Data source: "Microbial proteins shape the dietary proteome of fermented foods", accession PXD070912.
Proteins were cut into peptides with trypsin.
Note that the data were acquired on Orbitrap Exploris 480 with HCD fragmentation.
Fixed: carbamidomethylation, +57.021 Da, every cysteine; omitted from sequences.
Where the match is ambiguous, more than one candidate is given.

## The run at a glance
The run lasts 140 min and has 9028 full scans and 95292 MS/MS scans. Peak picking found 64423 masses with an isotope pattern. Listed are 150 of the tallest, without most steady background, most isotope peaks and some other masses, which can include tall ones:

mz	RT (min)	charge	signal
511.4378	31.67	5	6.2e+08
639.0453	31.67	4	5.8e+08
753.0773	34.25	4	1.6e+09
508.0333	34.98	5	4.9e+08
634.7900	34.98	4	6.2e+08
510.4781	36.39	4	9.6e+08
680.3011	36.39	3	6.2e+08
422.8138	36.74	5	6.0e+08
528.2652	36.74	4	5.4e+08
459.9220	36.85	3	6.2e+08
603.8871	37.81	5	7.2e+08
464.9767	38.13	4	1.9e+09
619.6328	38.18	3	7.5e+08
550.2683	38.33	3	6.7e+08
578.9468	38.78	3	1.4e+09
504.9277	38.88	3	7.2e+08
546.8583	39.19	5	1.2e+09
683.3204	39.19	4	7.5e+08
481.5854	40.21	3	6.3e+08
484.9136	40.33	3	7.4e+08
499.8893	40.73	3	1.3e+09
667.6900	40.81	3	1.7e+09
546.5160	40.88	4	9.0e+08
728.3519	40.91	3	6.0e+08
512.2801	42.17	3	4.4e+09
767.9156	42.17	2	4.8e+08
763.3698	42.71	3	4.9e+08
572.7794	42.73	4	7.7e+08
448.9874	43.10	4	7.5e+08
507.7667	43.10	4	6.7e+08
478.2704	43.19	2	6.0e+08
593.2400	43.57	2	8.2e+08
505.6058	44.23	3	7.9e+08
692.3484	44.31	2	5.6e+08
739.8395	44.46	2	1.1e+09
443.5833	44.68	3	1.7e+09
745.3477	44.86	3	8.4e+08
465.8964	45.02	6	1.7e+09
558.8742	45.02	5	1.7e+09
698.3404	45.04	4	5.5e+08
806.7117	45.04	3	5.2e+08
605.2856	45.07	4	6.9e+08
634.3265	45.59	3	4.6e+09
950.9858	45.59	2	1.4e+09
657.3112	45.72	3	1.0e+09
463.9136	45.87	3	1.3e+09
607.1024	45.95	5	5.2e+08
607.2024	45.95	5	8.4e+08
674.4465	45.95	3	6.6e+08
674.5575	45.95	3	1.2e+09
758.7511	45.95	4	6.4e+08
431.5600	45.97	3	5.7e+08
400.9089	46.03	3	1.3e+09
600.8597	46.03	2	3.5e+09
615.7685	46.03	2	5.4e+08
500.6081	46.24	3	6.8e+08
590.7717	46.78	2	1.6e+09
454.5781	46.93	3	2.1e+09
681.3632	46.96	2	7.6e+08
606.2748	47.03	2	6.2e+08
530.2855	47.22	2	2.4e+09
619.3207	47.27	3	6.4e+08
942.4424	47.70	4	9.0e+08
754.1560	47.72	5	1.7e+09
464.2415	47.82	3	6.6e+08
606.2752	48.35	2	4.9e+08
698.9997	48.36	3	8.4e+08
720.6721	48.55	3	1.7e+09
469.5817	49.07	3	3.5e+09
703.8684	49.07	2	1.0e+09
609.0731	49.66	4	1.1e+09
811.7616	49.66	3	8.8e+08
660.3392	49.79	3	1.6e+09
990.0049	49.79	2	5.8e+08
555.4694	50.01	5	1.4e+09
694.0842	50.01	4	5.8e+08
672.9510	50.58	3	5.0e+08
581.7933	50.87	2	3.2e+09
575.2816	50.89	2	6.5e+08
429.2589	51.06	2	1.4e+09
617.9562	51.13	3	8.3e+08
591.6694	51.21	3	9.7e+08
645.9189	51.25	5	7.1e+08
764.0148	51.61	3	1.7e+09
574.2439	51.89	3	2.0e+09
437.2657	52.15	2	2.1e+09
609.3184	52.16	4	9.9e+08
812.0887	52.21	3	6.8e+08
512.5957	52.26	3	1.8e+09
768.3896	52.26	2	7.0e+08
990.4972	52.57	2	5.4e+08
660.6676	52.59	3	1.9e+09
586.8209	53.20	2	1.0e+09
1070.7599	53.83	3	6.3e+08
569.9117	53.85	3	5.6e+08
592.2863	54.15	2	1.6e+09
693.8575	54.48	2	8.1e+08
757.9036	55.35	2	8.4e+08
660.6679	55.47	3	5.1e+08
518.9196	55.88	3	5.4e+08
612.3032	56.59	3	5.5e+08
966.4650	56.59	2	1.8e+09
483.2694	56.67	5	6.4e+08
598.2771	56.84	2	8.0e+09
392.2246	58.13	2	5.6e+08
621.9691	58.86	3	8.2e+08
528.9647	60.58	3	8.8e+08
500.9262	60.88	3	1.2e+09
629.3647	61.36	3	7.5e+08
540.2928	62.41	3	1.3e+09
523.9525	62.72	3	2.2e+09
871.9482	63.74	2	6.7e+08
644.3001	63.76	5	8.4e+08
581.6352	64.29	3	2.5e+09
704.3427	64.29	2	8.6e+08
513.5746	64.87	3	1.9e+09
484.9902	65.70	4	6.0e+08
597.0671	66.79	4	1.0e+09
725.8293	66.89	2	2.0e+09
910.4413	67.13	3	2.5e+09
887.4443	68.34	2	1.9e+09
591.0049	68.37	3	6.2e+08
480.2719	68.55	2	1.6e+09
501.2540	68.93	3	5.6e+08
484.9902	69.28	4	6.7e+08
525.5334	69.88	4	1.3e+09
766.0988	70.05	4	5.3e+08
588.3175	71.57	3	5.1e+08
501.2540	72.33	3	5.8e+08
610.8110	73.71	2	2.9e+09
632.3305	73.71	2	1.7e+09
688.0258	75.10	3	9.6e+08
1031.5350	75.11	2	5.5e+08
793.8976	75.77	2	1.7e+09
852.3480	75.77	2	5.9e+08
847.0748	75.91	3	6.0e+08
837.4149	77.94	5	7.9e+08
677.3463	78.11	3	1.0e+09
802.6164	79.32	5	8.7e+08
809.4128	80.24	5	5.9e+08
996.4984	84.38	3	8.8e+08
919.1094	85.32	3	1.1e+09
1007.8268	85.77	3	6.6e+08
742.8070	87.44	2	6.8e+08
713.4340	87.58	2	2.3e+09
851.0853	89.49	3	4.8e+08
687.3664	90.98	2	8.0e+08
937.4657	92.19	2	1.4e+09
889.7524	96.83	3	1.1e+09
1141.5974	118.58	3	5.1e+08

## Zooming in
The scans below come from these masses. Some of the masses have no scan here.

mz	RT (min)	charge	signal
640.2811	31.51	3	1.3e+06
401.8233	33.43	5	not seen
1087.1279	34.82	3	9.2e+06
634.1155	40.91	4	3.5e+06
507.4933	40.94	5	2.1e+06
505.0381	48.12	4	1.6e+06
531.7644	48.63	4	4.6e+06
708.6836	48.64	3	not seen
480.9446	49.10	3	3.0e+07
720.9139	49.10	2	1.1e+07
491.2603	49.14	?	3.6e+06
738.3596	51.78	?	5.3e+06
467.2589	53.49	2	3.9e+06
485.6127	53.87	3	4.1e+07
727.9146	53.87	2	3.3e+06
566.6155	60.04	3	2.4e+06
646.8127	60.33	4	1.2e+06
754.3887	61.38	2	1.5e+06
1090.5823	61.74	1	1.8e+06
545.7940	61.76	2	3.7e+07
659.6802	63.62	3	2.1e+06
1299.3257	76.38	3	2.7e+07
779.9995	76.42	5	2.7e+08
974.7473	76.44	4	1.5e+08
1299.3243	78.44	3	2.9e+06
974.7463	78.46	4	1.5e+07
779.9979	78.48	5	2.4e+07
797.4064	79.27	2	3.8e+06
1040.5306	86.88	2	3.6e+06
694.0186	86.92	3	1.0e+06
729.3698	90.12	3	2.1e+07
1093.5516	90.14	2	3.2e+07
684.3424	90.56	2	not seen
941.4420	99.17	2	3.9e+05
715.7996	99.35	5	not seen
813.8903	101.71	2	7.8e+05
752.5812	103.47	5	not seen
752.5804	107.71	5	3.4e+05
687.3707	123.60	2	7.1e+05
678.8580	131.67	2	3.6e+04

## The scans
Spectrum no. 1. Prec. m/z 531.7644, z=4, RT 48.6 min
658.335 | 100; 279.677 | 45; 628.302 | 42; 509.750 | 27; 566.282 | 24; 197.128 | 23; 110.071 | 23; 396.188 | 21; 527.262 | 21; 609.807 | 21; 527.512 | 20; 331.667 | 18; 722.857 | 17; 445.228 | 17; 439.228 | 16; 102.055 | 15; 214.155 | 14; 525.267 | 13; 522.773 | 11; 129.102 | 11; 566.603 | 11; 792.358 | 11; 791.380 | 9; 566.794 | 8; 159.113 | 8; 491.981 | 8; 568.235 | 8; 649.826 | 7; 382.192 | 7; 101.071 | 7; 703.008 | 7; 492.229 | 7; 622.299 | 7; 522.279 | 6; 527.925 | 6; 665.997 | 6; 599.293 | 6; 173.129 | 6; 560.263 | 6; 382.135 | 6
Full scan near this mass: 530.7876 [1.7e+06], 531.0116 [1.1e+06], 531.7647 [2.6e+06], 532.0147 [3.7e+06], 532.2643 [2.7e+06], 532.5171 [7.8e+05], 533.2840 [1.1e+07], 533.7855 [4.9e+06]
Ion assignments: 279.677 = y4(2+), 445.228 = y7(2+) +SED, 509.750 = y8(2+) +E, 609.807 = y10(2+) +SI, 658.335 = y11(2+) +P, 439.228 = y11(3+), 722.857 = y12(2+) +E, 791.380 = y13(2+) +H, 527.925 = y13(3+), 599.293 = y15(3+) +VD, 628.302 = y16(3+) +S, 665.997 = y17(3+) +L, 649.826 = y11-NH3(2+), 525.267 = b5-H2O, 331.667 = b6-H2O(2+), 792.358 = b7-NH3, 396.188 = b7-H2O(2+), 101.071 = a1, 214.155 = a2, 527.262 = prec-H2O(4+), 527.512 = prec-NH3(4+), 382.135 = DHE internal, 102.055 = immonium E, 110.071 = immonium H
Sequence: QLSVDHEPSIESEDIRNR
Assignment confidence: high
Other contenders: none in contention

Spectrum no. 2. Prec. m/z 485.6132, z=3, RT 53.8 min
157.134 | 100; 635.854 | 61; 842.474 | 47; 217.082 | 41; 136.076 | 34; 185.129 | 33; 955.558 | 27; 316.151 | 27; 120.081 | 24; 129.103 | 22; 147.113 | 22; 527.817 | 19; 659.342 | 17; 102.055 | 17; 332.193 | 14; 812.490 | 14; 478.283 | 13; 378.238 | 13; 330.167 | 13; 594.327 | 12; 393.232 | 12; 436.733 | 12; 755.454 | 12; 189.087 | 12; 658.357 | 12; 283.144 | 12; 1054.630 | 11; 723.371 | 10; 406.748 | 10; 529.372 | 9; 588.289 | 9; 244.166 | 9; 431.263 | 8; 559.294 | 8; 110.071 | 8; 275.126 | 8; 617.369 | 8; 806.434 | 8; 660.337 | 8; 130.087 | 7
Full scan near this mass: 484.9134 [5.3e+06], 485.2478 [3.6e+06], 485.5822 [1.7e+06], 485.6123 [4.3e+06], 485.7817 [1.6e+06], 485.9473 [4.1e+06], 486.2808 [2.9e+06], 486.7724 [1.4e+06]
Ion assignments: 147.113 = y1 +K, 842.474 = y7, 955.558 = y8 +I, 478.283 = y8(2+), 1054.630 = y9 +V, 527.817 = y9(2+), 635.854 = y11(2+) +SE, 185.129 = b2 +AL, 129.103 = y1-H2O, 130.087 = y1-NH3, 157.134 = a2, 244.166 = a3, 189.087 = SE-CO internal, 217.082 = SE internal, 316.151 = SEV internal, 330.167 = LSE internal, 102.055 = immonium E, 110.071 = immonium H
Sequence: ALSEVISETLHKK
Assignment confidence: high
Other contenders: none in contention
Another precursor seems to contribute: HHLAEAAEYVGQK, 3+, precursor 484.91. Ions: 275.126 = b2, 332.193 = y3, 431.263 = y4, 588.289 = b5, 594.327 = y5, 723.371 = y6

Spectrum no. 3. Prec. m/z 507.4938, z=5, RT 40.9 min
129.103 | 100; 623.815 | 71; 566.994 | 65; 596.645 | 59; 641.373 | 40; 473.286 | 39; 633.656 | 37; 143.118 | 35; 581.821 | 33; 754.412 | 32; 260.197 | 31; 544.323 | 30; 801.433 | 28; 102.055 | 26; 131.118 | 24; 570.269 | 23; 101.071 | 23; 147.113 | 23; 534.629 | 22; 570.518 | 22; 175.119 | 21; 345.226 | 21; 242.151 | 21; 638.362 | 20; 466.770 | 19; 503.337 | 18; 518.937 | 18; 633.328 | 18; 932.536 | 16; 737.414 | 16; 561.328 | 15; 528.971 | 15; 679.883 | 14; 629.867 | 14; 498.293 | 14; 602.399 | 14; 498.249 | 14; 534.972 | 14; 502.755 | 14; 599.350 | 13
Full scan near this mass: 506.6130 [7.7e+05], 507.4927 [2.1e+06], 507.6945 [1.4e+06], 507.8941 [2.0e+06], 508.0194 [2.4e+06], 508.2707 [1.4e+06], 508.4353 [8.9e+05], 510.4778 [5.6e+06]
Ion assignments: 175.119 = y1 +R, 345.226 = y3 +AV, 473.286 = y4 +Q, 544.323 = y5 +A, 641.373 = y6 +P, 932.536 = y9 +PPP, 466.770 = y9(2+), 629.867 = y12(2+) +PTK, 581.821 = b11(2+), 638.362 = b12(2+) +L, 737.414 = b14(2+) +PT, 566.994 = b16(3+) +KP, 599.350 = b17(3+) +P, 101.071 = immonium Q
Sequence: KAPAQQNKPAQLPTKPPPPAQAVR
Assignment confidence: fairly high
Other contenders: none in contention

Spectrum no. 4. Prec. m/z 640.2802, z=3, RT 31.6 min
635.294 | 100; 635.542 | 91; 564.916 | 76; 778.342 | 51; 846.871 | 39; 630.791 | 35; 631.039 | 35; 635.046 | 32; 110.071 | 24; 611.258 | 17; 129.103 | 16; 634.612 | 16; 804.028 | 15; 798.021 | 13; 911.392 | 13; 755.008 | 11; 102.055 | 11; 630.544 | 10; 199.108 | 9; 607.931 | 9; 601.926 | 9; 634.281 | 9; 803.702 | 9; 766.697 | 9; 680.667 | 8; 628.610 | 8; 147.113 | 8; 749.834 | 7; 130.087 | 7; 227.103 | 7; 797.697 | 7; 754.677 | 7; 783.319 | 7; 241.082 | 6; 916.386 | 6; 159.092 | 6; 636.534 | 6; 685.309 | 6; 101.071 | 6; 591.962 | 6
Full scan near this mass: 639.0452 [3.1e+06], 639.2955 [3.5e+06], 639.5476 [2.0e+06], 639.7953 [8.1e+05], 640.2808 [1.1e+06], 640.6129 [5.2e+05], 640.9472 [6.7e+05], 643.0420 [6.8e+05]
Ion assignments: 685.309 = y10(2+), 749.834 = y11(2+) +E, 778.342 = y12(2+) +G, 846.871 = y13(2+) +H, 564.916 = y13(3+), 911.392 = y14(2+) +E, 607.931 = y14(3+), 227.103 = b2 +PE, 199.108 = a2, 634.281 = prec-H2O(3+), 634.612 = prec-NH3(3+), 101.071 = immonium Q, 102.055 = immonium E, 110.071 = immonium H
Sequence: PEHGEQQHEEEERER
Assignment confidence: fairly high
Other contenders: none in contention

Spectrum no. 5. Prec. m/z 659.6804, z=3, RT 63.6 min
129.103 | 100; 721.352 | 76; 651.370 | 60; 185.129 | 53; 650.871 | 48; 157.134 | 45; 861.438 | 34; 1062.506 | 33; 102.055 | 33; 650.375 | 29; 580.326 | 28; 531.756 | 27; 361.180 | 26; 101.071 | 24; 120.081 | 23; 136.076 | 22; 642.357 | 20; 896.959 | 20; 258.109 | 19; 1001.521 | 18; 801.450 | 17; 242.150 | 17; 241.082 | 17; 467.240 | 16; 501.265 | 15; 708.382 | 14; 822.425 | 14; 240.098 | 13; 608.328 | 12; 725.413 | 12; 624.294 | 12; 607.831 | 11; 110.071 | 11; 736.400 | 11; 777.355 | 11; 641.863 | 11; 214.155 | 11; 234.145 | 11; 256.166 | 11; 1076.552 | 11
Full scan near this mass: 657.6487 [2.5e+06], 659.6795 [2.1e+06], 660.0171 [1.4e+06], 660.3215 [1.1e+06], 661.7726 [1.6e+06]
Ion assignments: 234.145 = y2 +SK, 624.294 = y6, 721.352 = y7 +P, 361.180 = y7(2+), 861.438 = y15(2+), 896.959 = y16(2+) +A, 185.129 = b2 +AL, 256.166 = b3 +A, 129.103 = y1-H2O, 157.134 = a2, 102.055 = immonium E, 120.081 = immonium F
Sequence: ALAPTKKSSWWPFGGESK
Assignment confidence: fairly high
Other contenders: none in contention

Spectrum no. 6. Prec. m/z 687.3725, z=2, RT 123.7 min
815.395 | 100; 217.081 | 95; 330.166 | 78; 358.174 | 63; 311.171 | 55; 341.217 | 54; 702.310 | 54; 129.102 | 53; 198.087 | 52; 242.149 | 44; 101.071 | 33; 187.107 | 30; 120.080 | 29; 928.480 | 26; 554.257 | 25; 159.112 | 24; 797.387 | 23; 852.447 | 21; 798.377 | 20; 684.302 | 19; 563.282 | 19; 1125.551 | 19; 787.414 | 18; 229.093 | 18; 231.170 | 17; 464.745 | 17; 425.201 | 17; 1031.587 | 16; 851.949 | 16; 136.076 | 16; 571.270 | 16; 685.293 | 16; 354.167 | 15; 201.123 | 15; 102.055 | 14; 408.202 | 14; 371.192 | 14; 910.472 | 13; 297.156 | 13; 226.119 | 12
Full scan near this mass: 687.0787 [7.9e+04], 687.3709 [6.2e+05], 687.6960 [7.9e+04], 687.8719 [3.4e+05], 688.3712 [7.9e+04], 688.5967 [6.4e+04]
Ion assignments: 231.170 = y2 +VL, 371.192 = b3 +QEL, 571.270 = b5 +AE, 702.310 = b6 +M, 815.395 = b7 +I, 928.480 = b8 +L, 354.167 = b3-NH3, 425.201 = b4-NH3, 684.302 = b6-H2O, 797.387 = b7-H2O, 910.472 = b8-H2O, 1125.551 = b10-H2O, 101.071 = a1, 102.055 = immonium E
Sequence: QELAEMILQSVL
Assignment confidence: high
Other contenders: none in contention

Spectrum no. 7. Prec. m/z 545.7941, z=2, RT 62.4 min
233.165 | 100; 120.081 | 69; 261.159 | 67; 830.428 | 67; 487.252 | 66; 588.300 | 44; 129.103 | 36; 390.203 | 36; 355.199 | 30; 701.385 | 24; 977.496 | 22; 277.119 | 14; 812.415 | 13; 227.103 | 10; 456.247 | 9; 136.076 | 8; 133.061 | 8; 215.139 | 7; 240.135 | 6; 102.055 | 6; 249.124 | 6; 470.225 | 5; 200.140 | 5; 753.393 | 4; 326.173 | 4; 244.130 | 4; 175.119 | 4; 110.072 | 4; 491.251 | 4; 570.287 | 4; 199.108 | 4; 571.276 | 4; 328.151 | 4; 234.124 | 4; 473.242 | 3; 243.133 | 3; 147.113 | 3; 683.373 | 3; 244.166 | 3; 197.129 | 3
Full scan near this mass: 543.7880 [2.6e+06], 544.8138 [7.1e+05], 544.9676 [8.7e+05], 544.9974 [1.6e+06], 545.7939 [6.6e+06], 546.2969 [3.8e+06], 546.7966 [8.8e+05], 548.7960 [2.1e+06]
Ion assignments: 133.061 = y1 +N, 487.252 = y4 +PEK, 244.130 = y4(2+), 588.300 = y5 +T, 977.496 = y8 +FEI, 261.159 = b2 +LF, 390.203 = b3 +E, 701.385 = b6 +ITP, 830.428 = b7 +E, 470.225 = y4-NH3, 570.287 = y5-H2O, 571.276 = y5-NH3, 683.373 = b6-H2O, 812.415 = b7-H2O, 233.165 = a2, 197.129 = IT-H2O internal, 199.108 = TP internal, 215.139 = IT internal, 227.103 = PE internal, 243.133 = EI internal, 249.124 = FE-CO internal, 277.119 = FE internal, 328.151 = TPE internal, 355.199 = PEK internal, 456.247 = TPEK internal, 491.251 = FEIT internal, 102.055 = immonium E, 120.081 = immonium F
Sequence: LFEITPEKN
Assignment confidence: high
Other contenders: none in contention

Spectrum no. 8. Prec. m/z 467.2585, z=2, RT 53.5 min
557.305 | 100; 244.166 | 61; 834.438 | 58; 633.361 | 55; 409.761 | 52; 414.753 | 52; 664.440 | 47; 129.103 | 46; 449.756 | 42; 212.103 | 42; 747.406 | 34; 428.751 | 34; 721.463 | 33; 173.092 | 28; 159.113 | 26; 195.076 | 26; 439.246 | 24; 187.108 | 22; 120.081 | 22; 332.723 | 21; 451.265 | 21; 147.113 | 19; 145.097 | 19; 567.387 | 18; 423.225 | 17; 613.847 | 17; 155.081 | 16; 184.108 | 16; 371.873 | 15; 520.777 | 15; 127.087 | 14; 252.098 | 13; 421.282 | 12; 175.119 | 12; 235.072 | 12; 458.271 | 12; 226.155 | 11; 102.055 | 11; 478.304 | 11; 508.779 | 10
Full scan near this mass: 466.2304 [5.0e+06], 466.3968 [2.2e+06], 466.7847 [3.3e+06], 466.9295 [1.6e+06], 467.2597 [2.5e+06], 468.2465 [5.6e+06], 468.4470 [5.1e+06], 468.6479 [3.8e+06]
Ion assignments: 147.113 = y1 +K, 423.225 = y3 +FE, 633.361 = y5 +PL, 747.406 = y6 +N, 834.438 = y7 +S, 187.108 = b2 +VS, 129.103 = y1-H2O, 159.113 = a2, 102.055 = immonium E, 120.081 = immonium F
Sequence: VSNPLFEK
Assignment confidence: fairly high
Other contenders: none in contention

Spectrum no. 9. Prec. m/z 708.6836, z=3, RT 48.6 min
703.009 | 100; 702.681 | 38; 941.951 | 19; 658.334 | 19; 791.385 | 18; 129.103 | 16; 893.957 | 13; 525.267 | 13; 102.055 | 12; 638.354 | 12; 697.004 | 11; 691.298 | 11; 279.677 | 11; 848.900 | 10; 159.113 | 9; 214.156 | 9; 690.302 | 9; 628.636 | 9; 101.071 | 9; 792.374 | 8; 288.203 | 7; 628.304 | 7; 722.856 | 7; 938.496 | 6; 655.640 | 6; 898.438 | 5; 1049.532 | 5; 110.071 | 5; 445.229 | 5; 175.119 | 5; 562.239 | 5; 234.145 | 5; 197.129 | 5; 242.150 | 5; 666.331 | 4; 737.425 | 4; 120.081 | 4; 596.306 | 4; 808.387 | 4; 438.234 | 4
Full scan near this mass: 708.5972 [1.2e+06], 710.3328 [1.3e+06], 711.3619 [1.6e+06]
The same neutral mass as scan 1, at another charge and at about the same time. Recurring here: scan 1's y4(2+), y7(2+), y11(2+), y12(2+), y13(2+) and y16(3+).
Ion assignments: 175.119 = y1 +R, 279.677 = y4(2+) +IRN, 445.229 = y7(2+) +SED, 658.334 = y11(2+), 722.856 = y12(2+) +E, 791.385 = y13(2+) +H, 848.900 = y14(2+) +D, 898.438 = y15(2+) +V, 941.951 = y16(2+) +S, 628.304 = y16(3+), 242.150 = b2 +QL, 525.267 = b5-H2O, 101.071 = a1, 214.156 = a2, 702.681 = prec-H2O(3+), 703.009 = prec-NH3(3+), 102.055 = immonium E, 110.071 = immonium H, 628.636 = y16(3+) isotope
Sequence: QLSVDHEPSIESEDIRNR
Assignment confidence: high
Other contenders: none in contention

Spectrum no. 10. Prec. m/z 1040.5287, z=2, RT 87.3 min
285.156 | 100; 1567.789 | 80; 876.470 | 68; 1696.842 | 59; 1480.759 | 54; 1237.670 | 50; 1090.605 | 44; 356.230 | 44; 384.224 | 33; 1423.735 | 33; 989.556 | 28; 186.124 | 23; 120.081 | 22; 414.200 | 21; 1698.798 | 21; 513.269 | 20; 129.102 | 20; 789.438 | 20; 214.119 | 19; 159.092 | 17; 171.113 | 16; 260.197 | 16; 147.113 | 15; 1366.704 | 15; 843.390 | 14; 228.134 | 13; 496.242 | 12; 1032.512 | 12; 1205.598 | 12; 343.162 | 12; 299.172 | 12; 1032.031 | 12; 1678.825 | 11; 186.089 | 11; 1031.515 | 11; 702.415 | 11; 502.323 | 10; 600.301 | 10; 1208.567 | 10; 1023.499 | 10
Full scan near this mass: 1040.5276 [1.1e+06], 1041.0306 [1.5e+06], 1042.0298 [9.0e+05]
Ion assignments: 147.113 = y1 +K, 260.197 = y2 +I, 502.323 = y4 +EI, 789.438 = y7 +SAE, 876.470 = y8 +S, 989.556 = y9 +I, 1090.605 = y10 +T, 1237.670 = y11 +F, 1366.704 = y12 +E, 1423.735 = y13 +G, 1480.759 = y14 +G, 1567.789 = y15 +S, 1696.842 = y16 +E, 171.113 = b2 +VA, 285.156 = b3 +N, 384.224 = b4 +V, 513.269 = b5 +E, 600.301 = b6 +S, 843.390 = b9 +GGE, 129.102 = y1-H2O, 1678.825 = y16-H2O, 496.242 = b5-NH3, 356.230 = a4, 1031.515 = prec-H2O(2+), 186.089 = AN internal, 186.124 = NV-CO internal, 214.119 = NV internal, 343.162 = NVE internal, 414.200 = ANVE internal, 120.081 = immonium F
Sequence: VANVESGGEFTISSAEEIIK
Assignment confidence: high
Other contenders: none in contention

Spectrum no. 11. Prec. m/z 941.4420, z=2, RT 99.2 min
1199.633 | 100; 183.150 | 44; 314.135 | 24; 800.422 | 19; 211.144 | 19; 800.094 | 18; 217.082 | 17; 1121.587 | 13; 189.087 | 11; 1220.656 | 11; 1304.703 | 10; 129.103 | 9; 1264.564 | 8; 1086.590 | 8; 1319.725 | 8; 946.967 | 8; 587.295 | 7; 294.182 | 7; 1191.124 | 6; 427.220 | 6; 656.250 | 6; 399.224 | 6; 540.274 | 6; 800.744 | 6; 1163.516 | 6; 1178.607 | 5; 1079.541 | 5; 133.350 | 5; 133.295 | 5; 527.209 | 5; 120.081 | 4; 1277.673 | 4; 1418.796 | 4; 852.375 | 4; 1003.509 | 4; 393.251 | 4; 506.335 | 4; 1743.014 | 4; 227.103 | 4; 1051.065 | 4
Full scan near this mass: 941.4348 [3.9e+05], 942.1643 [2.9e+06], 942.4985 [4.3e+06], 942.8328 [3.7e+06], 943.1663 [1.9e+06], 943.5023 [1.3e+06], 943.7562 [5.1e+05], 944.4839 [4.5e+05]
Ion assignments: 587.295 = y4, 1163.516 = y9, 1264.564 = y10 +T, 120.081 = immonium F
Sequence: LFDEITGNEFEPWER
Assignment confidence: low
Other contenders: none in contention
Another precursor seems to contribute: SEPIPEANDEPVKVVVGNSLEDIVFK, 3+, precursor 942.16. Ions: 217.082 = b2, 294.182 = y2, 314.135 = b3, 393.251 = y3, 427.220 = b4, 506.335 = y4, 1121.587 = y10, 1220.656 = y11, 1319.725 = y12, 1418.796 = y13, 1743.014 = y16

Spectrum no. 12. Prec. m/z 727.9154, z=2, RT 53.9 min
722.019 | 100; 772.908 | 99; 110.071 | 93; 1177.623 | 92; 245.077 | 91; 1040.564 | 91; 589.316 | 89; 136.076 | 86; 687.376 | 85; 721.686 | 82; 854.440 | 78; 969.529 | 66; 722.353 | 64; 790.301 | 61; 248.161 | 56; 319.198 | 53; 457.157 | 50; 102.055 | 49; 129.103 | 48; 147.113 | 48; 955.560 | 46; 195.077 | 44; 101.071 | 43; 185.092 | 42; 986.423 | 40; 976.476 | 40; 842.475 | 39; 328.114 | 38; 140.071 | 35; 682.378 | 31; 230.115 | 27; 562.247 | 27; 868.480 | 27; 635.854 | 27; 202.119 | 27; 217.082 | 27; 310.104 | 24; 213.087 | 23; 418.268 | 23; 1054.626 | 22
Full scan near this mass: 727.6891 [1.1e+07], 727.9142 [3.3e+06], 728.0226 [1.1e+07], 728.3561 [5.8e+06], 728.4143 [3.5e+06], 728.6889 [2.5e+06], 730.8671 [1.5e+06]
Same neutral mass as scan 2, at another charge and at about the same time. The peaks in common include that scan's y1, y7, y8, y9 and y11(2+).
Ion assignments: 147.113 = y1 +K, 842.475 = y7, 955.560 = y8 +I, 1054.626 = y9 +V, 635.854 = y11(2+) +SE, 129.103 = y1-H2O, 682.378 = b7-H2O, 102.055 = immonium E, 110.071 = immonium H
Sequence: ALSEVISETLHKK
Assignment confidence: fairly high
Other contenders: none in contention
Another precursor seems to contribute: QTDEYGNPVHATSVTYVATK, 3+, precursor 727.69. Ions: 230.115 = b2, 248.161 = y2, 319.198 = y3, 418.268 = y4, 868.480 = y8, 969.529 = y9, 1040.564 = y10, 1177.623 = y11

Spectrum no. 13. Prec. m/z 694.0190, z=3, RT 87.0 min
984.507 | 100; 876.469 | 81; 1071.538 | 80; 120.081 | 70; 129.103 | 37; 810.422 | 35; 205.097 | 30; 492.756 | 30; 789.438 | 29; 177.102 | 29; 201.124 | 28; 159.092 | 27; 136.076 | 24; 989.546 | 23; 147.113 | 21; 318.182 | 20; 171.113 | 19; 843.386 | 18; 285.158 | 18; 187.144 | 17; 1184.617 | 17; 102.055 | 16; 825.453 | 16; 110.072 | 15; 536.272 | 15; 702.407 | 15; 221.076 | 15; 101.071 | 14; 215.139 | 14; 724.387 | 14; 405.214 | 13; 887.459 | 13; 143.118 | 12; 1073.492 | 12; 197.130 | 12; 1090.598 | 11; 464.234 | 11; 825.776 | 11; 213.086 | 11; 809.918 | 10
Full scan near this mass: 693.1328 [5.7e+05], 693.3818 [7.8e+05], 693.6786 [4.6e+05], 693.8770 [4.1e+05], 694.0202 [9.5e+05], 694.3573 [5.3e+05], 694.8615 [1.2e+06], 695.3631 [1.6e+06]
The same neutral mass as scan 10, in a different charge state and at about the same time. The peaks in common include that scan's b2, b3, b9, y1, y7, y8, y9 and y10.
Ion assignments: 147.113 = y1 +K, 187.144 = y3(2+) +II, 702.407 = y6 +AEE, 789.438 = y7 +S, 876.469 = y8 +S, 989.546 = y9 +I, 1090.598 = y10 +T, 171.113 = b2 +VA, 285.158 = b3 +N, 843.386 = b9, 129.103 = y1-H2O, 1073.492 = b11-H2O, 143.118 = a2, 102.055 = immonium E, 120.081 = immonium F
Sequence: VANVESGGEFTISSAEEIIK
Assignment confidence: high
Other contenders: none in contention

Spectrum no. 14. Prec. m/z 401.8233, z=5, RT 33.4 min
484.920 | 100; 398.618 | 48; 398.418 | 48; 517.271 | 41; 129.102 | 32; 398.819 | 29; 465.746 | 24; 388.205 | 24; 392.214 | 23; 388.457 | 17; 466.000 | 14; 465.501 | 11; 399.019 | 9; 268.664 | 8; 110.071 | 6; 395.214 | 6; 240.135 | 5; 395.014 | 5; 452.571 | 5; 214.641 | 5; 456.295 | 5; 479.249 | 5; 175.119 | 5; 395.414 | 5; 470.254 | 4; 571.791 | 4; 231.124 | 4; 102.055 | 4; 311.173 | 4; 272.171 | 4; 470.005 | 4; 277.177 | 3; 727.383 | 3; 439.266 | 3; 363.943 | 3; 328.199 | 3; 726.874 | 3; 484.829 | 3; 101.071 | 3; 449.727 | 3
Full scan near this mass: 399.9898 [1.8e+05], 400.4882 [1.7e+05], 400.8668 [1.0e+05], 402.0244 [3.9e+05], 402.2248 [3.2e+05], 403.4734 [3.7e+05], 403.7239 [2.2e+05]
Ion assignments: 175.119 = y1 +R, 272.171 = y2 +P, 214.641 = y3(2+) +R, 449.727 = y9(2+), 571.791 = y11(2+) +PF, 452.571 = y13(3+) +GR, 726.874 = y14(2+) +P, 484.920 = y14(3+), 517.271 = y15(3+) +P, 328.199 = b3 +KQA, 456.295 = b4 +K, 277.177 = b5(2+) +P, 240.135 = b2-NH3, 311.173 = b3-NH3, 439.266 = b4-NH3, 268.664 = b5-NH3(2+), 398.418 = prec-NH3(5+), 101.071 = immonium Q, 398.618 = prec-NH3(5+) isotope, 398.819 = prec-NH3(5+) 2nd isotope, 399.019 = prec-NH3(5+) 3rd isotope
Sequence: KQAKPPGRPFGGPSGDRPR
Assignment confidence: high
Other contenders: none in contention

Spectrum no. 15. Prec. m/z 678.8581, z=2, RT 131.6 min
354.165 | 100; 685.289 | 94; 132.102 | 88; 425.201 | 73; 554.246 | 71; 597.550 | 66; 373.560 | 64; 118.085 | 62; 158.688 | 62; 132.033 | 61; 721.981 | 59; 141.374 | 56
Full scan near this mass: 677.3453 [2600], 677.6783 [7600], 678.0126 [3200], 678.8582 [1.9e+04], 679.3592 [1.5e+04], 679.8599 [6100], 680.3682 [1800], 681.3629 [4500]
Relative to scan 6, this peptide measures about 17.03 Da lighter. Shifted by that mass: that scan's b3 to 354.165, b5 to 554.246, b6 to 685.289.
Ion assignments: 132.102 = y1 +L, 354.165 = b3 +[Gln->pyro-Glu]-QEL, 425.201 = b4 +A, 554.246 = b5 +E, 685.289 = b6 +M
Sequence: [Gln->pyro-Glu]-QELAEMILQSVL
Assignment confidence: fairly high
Other contenders: none in contention

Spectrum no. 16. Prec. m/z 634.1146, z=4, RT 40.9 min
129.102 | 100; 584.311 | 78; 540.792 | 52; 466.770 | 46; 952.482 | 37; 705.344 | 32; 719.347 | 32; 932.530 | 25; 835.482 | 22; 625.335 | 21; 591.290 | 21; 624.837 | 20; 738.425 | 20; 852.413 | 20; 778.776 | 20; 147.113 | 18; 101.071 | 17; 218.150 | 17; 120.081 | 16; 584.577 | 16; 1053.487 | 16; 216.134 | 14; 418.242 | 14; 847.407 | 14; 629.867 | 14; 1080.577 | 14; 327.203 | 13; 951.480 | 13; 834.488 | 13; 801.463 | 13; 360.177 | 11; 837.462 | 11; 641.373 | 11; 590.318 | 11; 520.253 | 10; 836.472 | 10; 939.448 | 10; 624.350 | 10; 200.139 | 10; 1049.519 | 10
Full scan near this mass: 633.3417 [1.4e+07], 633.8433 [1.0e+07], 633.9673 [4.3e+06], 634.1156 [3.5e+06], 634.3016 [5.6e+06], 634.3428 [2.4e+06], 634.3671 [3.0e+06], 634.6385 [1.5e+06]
The same neutral mass as scan 3, in a different charge state and at about the same time. Shared peaks include scan 3's y6, y9, y9(2+) and y12(2+).
Ion assignments: 641.373 = y6, 738.425 = y7 +P, 835.482 = y8 +P, 418.242 = y8(2+), 932.530 = y9 +P, 466.770 = y9(2+), 629.867 = y12(2+) +PTK, 834.488 = y16(2+), 778.776 = y22(3+), 200.139 = b2 +KA, 624.350 = b6, 801.463 = b15(2+), 327.203 = PTK internal, 101.071 = immonium Q
Sequence: KAPAQQNKPAQLPTKPPPPAQAVR
Assignment confidence: fairly high
Other contenders: none in contention

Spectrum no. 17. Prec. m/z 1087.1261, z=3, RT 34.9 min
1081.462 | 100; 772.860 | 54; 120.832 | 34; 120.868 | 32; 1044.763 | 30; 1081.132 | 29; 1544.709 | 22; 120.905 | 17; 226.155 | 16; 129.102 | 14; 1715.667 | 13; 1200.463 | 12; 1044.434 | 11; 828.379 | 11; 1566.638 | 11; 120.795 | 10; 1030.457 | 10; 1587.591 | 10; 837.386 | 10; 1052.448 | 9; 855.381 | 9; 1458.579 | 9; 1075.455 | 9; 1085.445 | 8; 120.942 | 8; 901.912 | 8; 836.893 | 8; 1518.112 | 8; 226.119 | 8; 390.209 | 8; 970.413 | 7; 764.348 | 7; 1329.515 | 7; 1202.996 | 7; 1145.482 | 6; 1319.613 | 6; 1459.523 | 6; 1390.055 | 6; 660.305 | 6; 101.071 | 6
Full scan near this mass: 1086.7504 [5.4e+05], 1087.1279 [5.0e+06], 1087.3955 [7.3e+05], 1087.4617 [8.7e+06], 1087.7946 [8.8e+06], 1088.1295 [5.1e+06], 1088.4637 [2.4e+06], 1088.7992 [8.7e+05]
Ion assignments: none made
Sequence: unidentified

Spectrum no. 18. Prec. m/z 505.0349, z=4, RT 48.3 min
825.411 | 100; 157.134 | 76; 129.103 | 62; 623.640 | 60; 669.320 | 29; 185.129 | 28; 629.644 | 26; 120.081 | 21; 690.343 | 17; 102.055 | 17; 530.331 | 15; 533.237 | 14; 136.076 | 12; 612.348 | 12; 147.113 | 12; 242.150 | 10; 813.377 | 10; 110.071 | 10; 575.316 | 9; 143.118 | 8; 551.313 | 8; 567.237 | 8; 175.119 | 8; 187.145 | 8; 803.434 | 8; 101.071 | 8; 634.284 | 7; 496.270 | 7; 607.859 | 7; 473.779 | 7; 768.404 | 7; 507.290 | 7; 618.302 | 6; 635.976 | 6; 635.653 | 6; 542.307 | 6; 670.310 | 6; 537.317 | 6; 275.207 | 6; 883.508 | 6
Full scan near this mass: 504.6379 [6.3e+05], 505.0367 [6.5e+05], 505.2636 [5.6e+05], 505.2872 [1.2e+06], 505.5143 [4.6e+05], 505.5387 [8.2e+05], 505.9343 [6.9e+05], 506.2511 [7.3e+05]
Ion assignments: 147.113 = y1 +K, 275.207 = y2 +K, 575.316 = y6, 690.343 = y7 +D, 803.434 = y8 +L, 551.313 = b10(2+), 607.859 = b11(2+) +I, 129.103 = y1-H2O, 542.307 = b10-H2O(2+)
Sequence: KITISKDDTVILDGAGDKK
Assignment confidence: fairly high
Other contenders: none in contention

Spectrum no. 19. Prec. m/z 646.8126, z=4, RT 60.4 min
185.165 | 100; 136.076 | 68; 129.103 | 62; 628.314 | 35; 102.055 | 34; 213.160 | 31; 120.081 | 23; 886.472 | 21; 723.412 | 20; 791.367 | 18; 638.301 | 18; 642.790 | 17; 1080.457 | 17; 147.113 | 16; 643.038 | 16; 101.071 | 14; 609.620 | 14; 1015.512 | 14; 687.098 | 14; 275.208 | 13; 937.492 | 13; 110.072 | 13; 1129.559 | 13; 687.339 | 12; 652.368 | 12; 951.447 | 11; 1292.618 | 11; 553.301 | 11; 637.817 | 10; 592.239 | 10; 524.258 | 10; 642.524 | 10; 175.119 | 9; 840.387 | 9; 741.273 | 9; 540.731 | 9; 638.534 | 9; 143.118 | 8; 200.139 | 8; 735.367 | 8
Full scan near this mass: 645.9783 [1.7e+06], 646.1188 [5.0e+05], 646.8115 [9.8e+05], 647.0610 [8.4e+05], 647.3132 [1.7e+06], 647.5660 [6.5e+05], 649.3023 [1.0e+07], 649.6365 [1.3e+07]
Ion assignments: 147.113 = y1 +K, 275.208 = y2 +K, 553.301 = y4 +YD, 652.368 = y5 +V, 723.412 = y6 +A, 886.472 = y7 +Y, 1015.512 = y8 +E, 1129.559 = y9 +N, 791.367 = y20(3+), 213.160 = b2 +LV, 1292.618 = b12, 129.103 = y1-H2O, 637.817 = b12-H2O(2+), 638.301 = b12-NH3(2+), 185.165 = a2, 101.071 = immonium Q, 102.055 = immonium E, 110.072 = immonium H, 136.076 = immonium Y
Sequence: LVASDHQDSPLEYNEYAVYDKK
Assignment confidence: fairly high
Other contenders: none in contention

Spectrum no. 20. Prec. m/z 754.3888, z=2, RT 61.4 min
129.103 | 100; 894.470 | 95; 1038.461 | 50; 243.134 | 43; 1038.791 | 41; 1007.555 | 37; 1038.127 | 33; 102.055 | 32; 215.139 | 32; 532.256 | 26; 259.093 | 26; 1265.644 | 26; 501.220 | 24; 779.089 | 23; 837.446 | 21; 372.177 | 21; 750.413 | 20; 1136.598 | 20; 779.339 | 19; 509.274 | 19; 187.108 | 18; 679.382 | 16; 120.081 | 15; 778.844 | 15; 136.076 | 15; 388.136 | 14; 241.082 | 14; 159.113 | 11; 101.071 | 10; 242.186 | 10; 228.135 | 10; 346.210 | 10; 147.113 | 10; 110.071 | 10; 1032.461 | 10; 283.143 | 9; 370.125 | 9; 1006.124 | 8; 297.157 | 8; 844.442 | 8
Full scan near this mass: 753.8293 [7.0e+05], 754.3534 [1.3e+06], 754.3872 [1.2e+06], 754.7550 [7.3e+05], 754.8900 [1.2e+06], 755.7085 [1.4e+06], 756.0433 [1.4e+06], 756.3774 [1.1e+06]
Ion assignments: 147.113 = y1 +K, 346.210 = y4 +AGA, 509.274 = y5 +Y, 679.382 = y7 +AV, 750.413 = y8 +A, 837.446 = y9 +S, 894.470 = y10 +G, 1007.555 = y11 +L, 1136.598 = y12 +E, 1265.644 = y13 +E, 243.134 = b2 +IE, 372.177 = b3 +E, 501.220 = b4 +E, 129.103 = y1-H2O, 215.139 = a2, 241.082 = EE-H2O internal, 259.093 = EE internal, 370.125 = EEE-H2O internal, 388.136 = EEE internal, 102.055 = immonium E, 136.076 = immonium Y
Sequence: IEEELGSAAVYAGAK
Assignment confidence: high
Other contenders: none in contention

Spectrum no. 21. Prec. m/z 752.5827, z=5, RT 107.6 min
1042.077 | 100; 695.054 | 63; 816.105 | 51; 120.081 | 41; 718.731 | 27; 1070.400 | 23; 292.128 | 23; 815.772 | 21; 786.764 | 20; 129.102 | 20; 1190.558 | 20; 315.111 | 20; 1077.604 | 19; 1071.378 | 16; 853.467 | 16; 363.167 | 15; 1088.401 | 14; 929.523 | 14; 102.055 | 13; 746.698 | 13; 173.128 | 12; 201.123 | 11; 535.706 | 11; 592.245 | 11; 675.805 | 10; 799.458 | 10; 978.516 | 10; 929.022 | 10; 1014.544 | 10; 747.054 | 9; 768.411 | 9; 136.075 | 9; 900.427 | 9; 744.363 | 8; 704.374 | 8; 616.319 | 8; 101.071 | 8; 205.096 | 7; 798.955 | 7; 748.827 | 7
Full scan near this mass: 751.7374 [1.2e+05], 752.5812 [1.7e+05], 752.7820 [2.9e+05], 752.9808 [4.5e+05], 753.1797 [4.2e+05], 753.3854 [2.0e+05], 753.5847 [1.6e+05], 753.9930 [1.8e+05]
Ion assignments: 798.955 = y13(2+), 929.022 = y15(2+) +FL, 1042.077 = y17(2+) +PE, 695.054 = y17(3+), 1077.604 = y18(2+) +A, 718.731 = y18(3+), 786.764 = y20(3+) +GF, 815.772 = y21(3+) +S, 853.467 = y22(3+) +L, 1088.401 = b10, 129.102 = y1-H2O, 1070.400 = b10-H2O, 1071.378 = b10-NH3, 101.071 = a1, 173.128 = SI-CO internal, 201.123 = SI internal, 205.096 = GF internal, 292.128 = SGF internal, 363.167 = SGFA internal, 102.055 = immonium E, 120.081 = immonium F, 799.458 = y13(2+) isotope, 816.105 = y21(3+) isotope, 929.523 = y15(2+) isotope
Sequence: QQEEENEGGSILSGFAPEFLEHAFVVDRQIVRK
Assignment confidence: fairly high
Other contenders: none in contention

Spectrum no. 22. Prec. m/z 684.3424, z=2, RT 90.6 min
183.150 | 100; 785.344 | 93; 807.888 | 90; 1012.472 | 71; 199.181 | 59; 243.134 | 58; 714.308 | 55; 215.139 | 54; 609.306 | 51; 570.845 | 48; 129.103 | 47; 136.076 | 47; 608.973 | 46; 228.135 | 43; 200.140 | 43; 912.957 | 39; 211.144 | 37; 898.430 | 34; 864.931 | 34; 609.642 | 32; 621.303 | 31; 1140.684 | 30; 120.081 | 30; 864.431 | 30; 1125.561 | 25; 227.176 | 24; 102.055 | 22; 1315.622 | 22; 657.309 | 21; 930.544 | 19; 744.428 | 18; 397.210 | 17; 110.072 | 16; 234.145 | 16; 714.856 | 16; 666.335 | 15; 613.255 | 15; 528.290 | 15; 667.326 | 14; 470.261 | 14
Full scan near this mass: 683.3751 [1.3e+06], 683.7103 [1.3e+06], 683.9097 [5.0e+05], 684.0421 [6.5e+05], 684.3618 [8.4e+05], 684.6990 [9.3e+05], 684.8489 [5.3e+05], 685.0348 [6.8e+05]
Ion assignments: 613.255 = y4, 714.308 = y5 +T, 785.344 = y6 +A, 898.430 = y7 +L, 1012.472 = y8 +N, 1125.561 = y9 +I, 243.134 = b2 +EL, 470.261 = b4 +IN, 102.055 = a1, 215.139 = a2, 120.081 = immonium F
Sequence: ELINLATMCRF
Assignment confidence: high
Other contenders: none in contention

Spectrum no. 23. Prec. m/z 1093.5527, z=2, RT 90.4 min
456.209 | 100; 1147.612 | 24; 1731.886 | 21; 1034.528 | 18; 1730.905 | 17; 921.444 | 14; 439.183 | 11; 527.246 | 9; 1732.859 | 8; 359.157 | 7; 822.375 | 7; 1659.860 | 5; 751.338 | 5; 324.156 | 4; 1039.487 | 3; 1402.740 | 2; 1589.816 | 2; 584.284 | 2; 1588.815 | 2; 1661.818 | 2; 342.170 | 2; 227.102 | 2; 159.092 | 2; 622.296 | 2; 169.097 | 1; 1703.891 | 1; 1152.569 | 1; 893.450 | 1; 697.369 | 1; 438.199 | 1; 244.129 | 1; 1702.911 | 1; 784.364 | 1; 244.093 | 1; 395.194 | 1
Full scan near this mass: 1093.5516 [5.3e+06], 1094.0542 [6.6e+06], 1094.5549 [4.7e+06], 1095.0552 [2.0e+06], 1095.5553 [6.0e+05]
Ion assignments: 359.157 = y3 +PEN, 456.209 = y4 +P, 527.246 = y5 +A, 784.364 = y7 +WA, 1039.487 = y10 +PSA, 1152.569 = y11 +L, 622.296 = b6, 751.338 = b7 +E, 822.375 = b8 +A, 921.444 = b9 +V, 1034.528 = b10 +I, 1147.612 = b11 +L, 1402.740 = b14 +PSA, 1588.815 = b15 +W, 1659.860 = b16 +A, 244.093 = y2-H2O, 438.199 = y4-H2O, 439.183 = y4-NH3, 893.450 = a9, 169.097 = AP internal, 227.102 = PE internal, 324.156 = PPE internal, 395.194 = APPE internal, 584.284 = PSAWAA internal, 159.092 = immonium W, 1589.816 = b15 isotope
Sequence: AVDAQHEAVILPSAWAAPPEN
Assignment confidence: high
Other contenders: none in contention

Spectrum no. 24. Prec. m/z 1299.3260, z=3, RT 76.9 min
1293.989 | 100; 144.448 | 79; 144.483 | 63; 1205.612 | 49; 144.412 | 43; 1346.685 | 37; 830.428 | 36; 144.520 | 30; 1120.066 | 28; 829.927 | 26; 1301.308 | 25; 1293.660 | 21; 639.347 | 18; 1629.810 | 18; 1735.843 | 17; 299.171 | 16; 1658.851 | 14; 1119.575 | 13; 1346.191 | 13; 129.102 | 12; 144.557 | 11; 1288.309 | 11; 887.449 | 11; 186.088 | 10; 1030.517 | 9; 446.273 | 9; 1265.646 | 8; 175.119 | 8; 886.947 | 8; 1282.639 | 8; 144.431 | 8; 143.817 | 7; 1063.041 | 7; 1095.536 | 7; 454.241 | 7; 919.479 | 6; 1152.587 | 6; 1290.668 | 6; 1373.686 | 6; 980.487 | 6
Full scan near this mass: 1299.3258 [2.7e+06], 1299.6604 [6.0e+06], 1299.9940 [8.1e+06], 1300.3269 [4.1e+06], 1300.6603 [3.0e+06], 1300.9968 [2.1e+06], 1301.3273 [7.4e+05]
Ion assignments: 175.119 = y1 +R, 446.273 = y4 +ALS, 1205.612 = y11, 1658.851 = y15, 829.927 = y15(2+), 886.947 = y16(2+) +N, 1030.517 = y18(2+) +TW, 186.088 = b2 +NA, 299.171 = b3 +L, 639.347 = b6 +KPD, 1346.191 = b24(2+), 1293.660 = prec-NH3(3+), 454.241 = PNNK internal, 830.428 = y15(2+) isotope, 887.449 = y16(2+) isotope, 1346.685 = b24(2+) isotope
Sequence: NALKPDNRIESEGGLIETWNPNNKPFQCAGVALSR
Assignment confidence: fairly high
Other contenders: none in contention

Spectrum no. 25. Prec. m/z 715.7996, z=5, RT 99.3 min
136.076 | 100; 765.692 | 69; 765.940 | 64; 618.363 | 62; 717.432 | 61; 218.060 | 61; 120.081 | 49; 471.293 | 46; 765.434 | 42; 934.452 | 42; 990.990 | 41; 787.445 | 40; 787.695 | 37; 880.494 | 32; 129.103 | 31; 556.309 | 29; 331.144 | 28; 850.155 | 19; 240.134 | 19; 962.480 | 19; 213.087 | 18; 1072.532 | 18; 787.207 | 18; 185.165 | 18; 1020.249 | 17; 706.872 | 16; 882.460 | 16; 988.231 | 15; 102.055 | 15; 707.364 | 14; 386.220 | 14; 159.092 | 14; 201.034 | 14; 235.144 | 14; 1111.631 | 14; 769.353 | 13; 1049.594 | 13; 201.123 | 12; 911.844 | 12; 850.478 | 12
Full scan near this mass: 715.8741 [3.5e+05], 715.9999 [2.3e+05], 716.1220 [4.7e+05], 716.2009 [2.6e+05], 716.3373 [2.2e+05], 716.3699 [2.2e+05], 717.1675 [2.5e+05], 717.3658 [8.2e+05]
Ion assignments: 556.309 = y10(2+), 911.844 = y25(3+), 1020.249 = y28(3+) +PDL, 218.060 = b2 +GC, 331.144 = b3 +I, 102.055 = immonium E
Sequence: GCIVSPDLSVLNLVIVKKGENDLPGLTDVEKPR
Assignment confidence: low
Other contenders: none in contention
Another precursor seems to contribute: WKAPLIDNPDFKDDPDLYVFPNLK, 4+, precursor 715.87. Ions: 386.220 = b3, 471.293 = y4, 618.363 = y5, 717.432 = y6, 880.494 = y7

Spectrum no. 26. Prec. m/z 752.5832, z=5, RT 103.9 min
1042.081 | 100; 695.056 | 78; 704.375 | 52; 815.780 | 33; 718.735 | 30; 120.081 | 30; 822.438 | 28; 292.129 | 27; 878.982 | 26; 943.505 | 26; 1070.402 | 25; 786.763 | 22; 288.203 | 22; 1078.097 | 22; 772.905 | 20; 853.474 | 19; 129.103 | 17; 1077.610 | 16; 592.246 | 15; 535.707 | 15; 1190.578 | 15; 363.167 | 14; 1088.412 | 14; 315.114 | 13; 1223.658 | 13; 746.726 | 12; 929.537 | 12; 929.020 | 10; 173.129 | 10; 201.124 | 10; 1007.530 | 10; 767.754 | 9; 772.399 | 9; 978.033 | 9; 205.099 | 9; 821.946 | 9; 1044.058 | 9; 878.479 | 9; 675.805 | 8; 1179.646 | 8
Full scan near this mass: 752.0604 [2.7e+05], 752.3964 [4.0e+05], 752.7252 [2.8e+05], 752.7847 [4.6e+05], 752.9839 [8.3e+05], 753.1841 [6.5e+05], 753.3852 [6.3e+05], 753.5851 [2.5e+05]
The same precursor as scan 21, but 4 min earlier. Shared peaks include scan 21's y15(2+), y17(2+), y17(3+), y18(2+), y18(3+), y20(3+), y21(3+) and y22(3+).
Ion assignments: 929.020 = y15(2+), 1042.081 = y17(2+) +PE, 695.056 = y17(3+), 1077.610 = y18(2+) +A, 718.735 = y18(3+), 767.754 = y19(3+) +F, 1179.646 = y20(2+) +G, 786.763 = y20(3+), 815.780 = y21(3+) +S, 853.474 = y22(3+) +L, 1088.412 = b10, 129.103 = y1-H2O, 1070.402 = b10-H2O, 173.129 = SI-CO internal, 201.124 = SI internal, 205.099 = GF internal, 292.129 = SGF internal, 363.167 = SGFA internal, 120.081 = immonium F
Sequence: QQEEENEGGSILSGFAPEFLEHAFVVDRQIVRK
Assignment confidence: fairly high
Other contenders: none in contention

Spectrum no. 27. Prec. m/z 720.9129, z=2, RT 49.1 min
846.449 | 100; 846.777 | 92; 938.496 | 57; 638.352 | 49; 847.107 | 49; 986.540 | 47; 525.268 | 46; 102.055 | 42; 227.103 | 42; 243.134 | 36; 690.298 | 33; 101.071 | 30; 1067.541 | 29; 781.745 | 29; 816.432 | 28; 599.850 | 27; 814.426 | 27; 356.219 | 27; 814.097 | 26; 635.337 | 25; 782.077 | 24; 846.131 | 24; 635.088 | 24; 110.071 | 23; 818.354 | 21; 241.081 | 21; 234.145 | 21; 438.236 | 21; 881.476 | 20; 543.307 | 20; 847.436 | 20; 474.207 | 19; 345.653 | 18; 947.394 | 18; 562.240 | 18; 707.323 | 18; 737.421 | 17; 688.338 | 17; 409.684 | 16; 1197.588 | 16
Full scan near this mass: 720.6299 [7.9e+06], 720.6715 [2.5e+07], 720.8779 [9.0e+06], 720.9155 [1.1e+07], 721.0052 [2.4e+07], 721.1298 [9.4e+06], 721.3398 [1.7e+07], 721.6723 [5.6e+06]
Ion assignments: 688.338 = y5, 816.432 = y6 +K, 986.540 = y8 +GI, 543.307 = y9(2+) +V, 599.850 = y10(2+) +L, 243.134 = b2 +IE, 356.219 = b3 +L, 101.071 = immonium Q, 102.055 = immonium E
Sequence: IELVGIKEQQQR
Assignment confidence: fairly high
Other contenders: none in contention

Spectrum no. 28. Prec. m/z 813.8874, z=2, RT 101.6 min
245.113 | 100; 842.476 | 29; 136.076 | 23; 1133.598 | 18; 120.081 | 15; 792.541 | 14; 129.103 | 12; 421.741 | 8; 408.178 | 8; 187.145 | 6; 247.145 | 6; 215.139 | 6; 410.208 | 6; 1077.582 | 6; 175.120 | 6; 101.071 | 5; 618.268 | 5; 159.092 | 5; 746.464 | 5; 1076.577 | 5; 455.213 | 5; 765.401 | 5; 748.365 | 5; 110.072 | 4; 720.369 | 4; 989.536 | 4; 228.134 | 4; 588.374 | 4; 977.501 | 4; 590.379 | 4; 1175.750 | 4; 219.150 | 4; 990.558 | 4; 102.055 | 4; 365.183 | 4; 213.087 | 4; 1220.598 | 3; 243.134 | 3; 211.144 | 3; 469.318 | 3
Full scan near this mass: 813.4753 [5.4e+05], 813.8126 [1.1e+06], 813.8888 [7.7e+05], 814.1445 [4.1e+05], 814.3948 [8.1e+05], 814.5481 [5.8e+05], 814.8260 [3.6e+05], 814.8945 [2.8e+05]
Ion assignments: 245.113 = y2 +PE, 408.178 = y3 +Y, 247.145 = b2 +VF, 410.208 = b3 +Y, 765.401 = b7, 748.365 = b7-NH3, 219.150 = a2, 213.087 = PD internal, 215.139 = IE-CO internal, 243.134 = IE internal, 455.213 = PDIE internal, 102.055 = immonium E, 120.081 = immonium F, 136.076 = immonium Y
Sequence: VFYLAGNPDIEYPE
Assignment confidence: medium
Other contenders: none in contention

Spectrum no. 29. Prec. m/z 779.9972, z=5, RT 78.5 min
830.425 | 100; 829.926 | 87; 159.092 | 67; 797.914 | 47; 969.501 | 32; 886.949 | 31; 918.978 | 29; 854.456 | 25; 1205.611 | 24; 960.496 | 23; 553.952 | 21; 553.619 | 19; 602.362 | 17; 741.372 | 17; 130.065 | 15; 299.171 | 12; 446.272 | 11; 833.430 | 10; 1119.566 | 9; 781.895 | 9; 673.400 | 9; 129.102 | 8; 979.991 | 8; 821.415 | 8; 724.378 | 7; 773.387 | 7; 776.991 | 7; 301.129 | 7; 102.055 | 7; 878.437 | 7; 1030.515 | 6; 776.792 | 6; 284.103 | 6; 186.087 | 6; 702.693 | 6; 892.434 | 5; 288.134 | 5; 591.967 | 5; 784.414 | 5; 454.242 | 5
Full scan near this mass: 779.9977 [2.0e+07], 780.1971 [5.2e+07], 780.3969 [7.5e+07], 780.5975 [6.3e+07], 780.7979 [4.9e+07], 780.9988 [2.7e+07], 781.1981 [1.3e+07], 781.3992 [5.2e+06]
The same neutral mass as scan 24, at another charge, but 2 min later. Shared peaks include scan 24's b2, b3, y4, y11, y15(2+), y16(2+) and y18(2+).
Ion assignments: 446.272 = y4, 602.362 = y6 +GV, 673.400 = y7 +A, 833.430 = y8 +C, 1205.611 = y11 +PFQ, 724.378 = y13(2+) +NK, 829.926 = y15(2+) +PN, 553.619 = y15(3+), 886.949 = y16(2+) +N, 979.991 = y17(2+) +W, 1030.515 = y18(2+) +T, 186.087 = b2 +NA, 299.171 = b3 +L, 741.372 = b14(2+), 797.914 = b15(2+) +L, 854.456 = b16(2+) +I, 918.978 = b17(2+) +E, 969.501 = b18(2+) +T, 1119.566 = b20(2+) +WN, 821.415 = y15-NH3(2+), 878.437 = y16-NH3(2+), 960.496 = b18-H2O(2+), 288.134 = TW internal, 301.129 = WN internal, 454.242 = PNNK internal, 102.055 = immonium E, 159.092 = immonium W, 553.952 = y15(3+) isotope, 830.425 = y15(2+) isotope
Sequence: NALKPDNRIESEGGLIETWNPNNKPFQCAGVALSR
Assignment confidence: fairly high
Other contenders: none in contention

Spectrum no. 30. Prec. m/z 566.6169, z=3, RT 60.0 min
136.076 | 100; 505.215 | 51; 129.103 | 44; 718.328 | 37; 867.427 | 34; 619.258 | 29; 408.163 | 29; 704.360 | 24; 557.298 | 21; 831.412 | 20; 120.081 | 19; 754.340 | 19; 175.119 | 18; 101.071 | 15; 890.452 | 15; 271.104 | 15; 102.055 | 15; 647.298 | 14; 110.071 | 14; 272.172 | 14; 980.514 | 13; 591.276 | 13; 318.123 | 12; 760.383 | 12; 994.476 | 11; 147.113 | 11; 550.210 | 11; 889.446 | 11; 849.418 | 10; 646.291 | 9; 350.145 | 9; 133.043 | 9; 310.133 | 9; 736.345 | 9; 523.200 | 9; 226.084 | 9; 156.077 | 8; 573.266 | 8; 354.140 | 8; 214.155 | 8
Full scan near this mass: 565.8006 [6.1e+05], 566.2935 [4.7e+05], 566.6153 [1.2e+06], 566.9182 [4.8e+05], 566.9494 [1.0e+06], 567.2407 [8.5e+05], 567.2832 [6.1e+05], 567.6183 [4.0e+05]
Ion assignments: 156.077 = y1 +H, 271.104 = y2 +D, 408.163 = y3 +H, 505.215 = y4 +P, 619.258 = y5 +N, 310.133 = y5(2+), 718.328 = y6 +V, 831.412 = y7 +L, 994.476 = y8 +Y, 704.360 = b7, 867.427 = b8 +Y, 980.514 = b9 +L, 849.418 = b8-H2O, 350.145 = PHD internal, 591.276 = PAGTTY internal, 110.071 = immonium H, 136.076 = immonium Y
Sequence: IPAGTTYYLVNPHDH
Assignment confidence: high
Other contenders: none in contention

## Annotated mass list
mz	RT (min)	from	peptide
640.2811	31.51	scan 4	PEHGEQQHEEEERER
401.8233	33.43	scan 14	KQAKPPGRPFGGPSGDRPR
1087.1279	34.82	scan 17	no label
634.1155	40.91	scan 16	KAPAQQNKPAQLPTKPPPPAQAVR
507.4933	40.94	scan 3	KAPAQQNKPAQLPTKPPPPAQAVR
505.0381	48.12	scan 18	KITISKDDTVILDGAGDKK
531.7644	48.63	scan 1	QLSVDHEPSIESEDIRNR
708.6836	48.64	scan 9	QLSVDHEPSIESEDIRNR
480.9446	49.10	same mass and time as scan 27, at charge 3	IELVGIKEQQQR
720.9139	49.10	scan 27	IELVGIKEQQQR
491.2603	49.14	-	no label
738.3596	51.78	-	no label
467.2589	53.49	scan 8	VSNPLFEK
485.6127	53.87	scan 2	ALSEVISETLHKK
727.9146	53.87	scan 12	ALSEVISETLHKK
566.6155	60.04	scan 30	IPAGTTYYLVNPHDH
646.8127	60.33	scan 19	LVASDHQDSPLEYNEYAVYDKK
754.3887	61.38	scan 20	IEEELGSAAVYAGAK
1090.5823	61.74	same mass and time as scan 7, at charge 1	LFEITPEKN
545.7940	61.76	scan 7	LFEITPEKN
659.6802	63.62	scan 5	ALAPTKKSSWWPFGGESK
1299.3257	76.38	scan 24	NALKPDNRIESEGGLIETWNPNNKPFQCAGVALSR
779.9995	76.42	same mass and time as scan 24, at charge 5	NALKPDNRIESEGGLIETWNPNNKPFQCAGVALSR
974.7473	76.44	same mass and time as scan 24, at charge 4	NALKPDNRIESEGGLIETWNPNNKPFQCAGVALSR
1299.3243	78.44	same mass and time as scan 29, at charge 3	NALKPDNRIESEGGLIETWNPNNKPFQCAGVALSR
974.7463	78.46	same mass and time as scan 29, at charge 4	NALKPDNRIESEGGLIETWNPNNKPFQCAGVALSR
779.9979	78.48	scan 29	NALKPDNRIESEGGLIETWNPNNKPFQCAGVALSR
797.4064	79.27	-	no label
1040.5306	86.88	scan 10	VANVESGGEFTISSAEEIIK
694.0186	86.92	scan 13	VANVESGGEFTISSAEEIIK
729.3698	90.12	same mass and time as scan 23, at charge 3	AVDAQHEAVILPSAWAAPPEN
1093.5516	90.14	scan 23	AVDAQHEAVILPSAWAAPPEN
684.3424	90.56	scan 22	ELINLATMCRF
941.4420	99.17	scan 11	LFDEITGNEFEPWER (uncertain)
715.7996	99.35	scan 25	GCIVSPDLSVLNLVIVKKGENDLPGLTDVEKPR (uncertain)
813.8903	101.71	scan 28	VFYLAGNPDIEYPE (uncertain)
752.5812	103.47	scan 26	QQEEENEGGSILSGFAPEFLEHAFVVDRQIVRK
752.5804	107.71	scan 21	QQEEENEGGSILSGFAPEFLEHAFVVDRQIVRK
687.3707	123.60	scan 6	QELAEMILQSVL
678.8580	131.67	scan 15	[Gln->pyro-Glu]-QELAEMILQSVL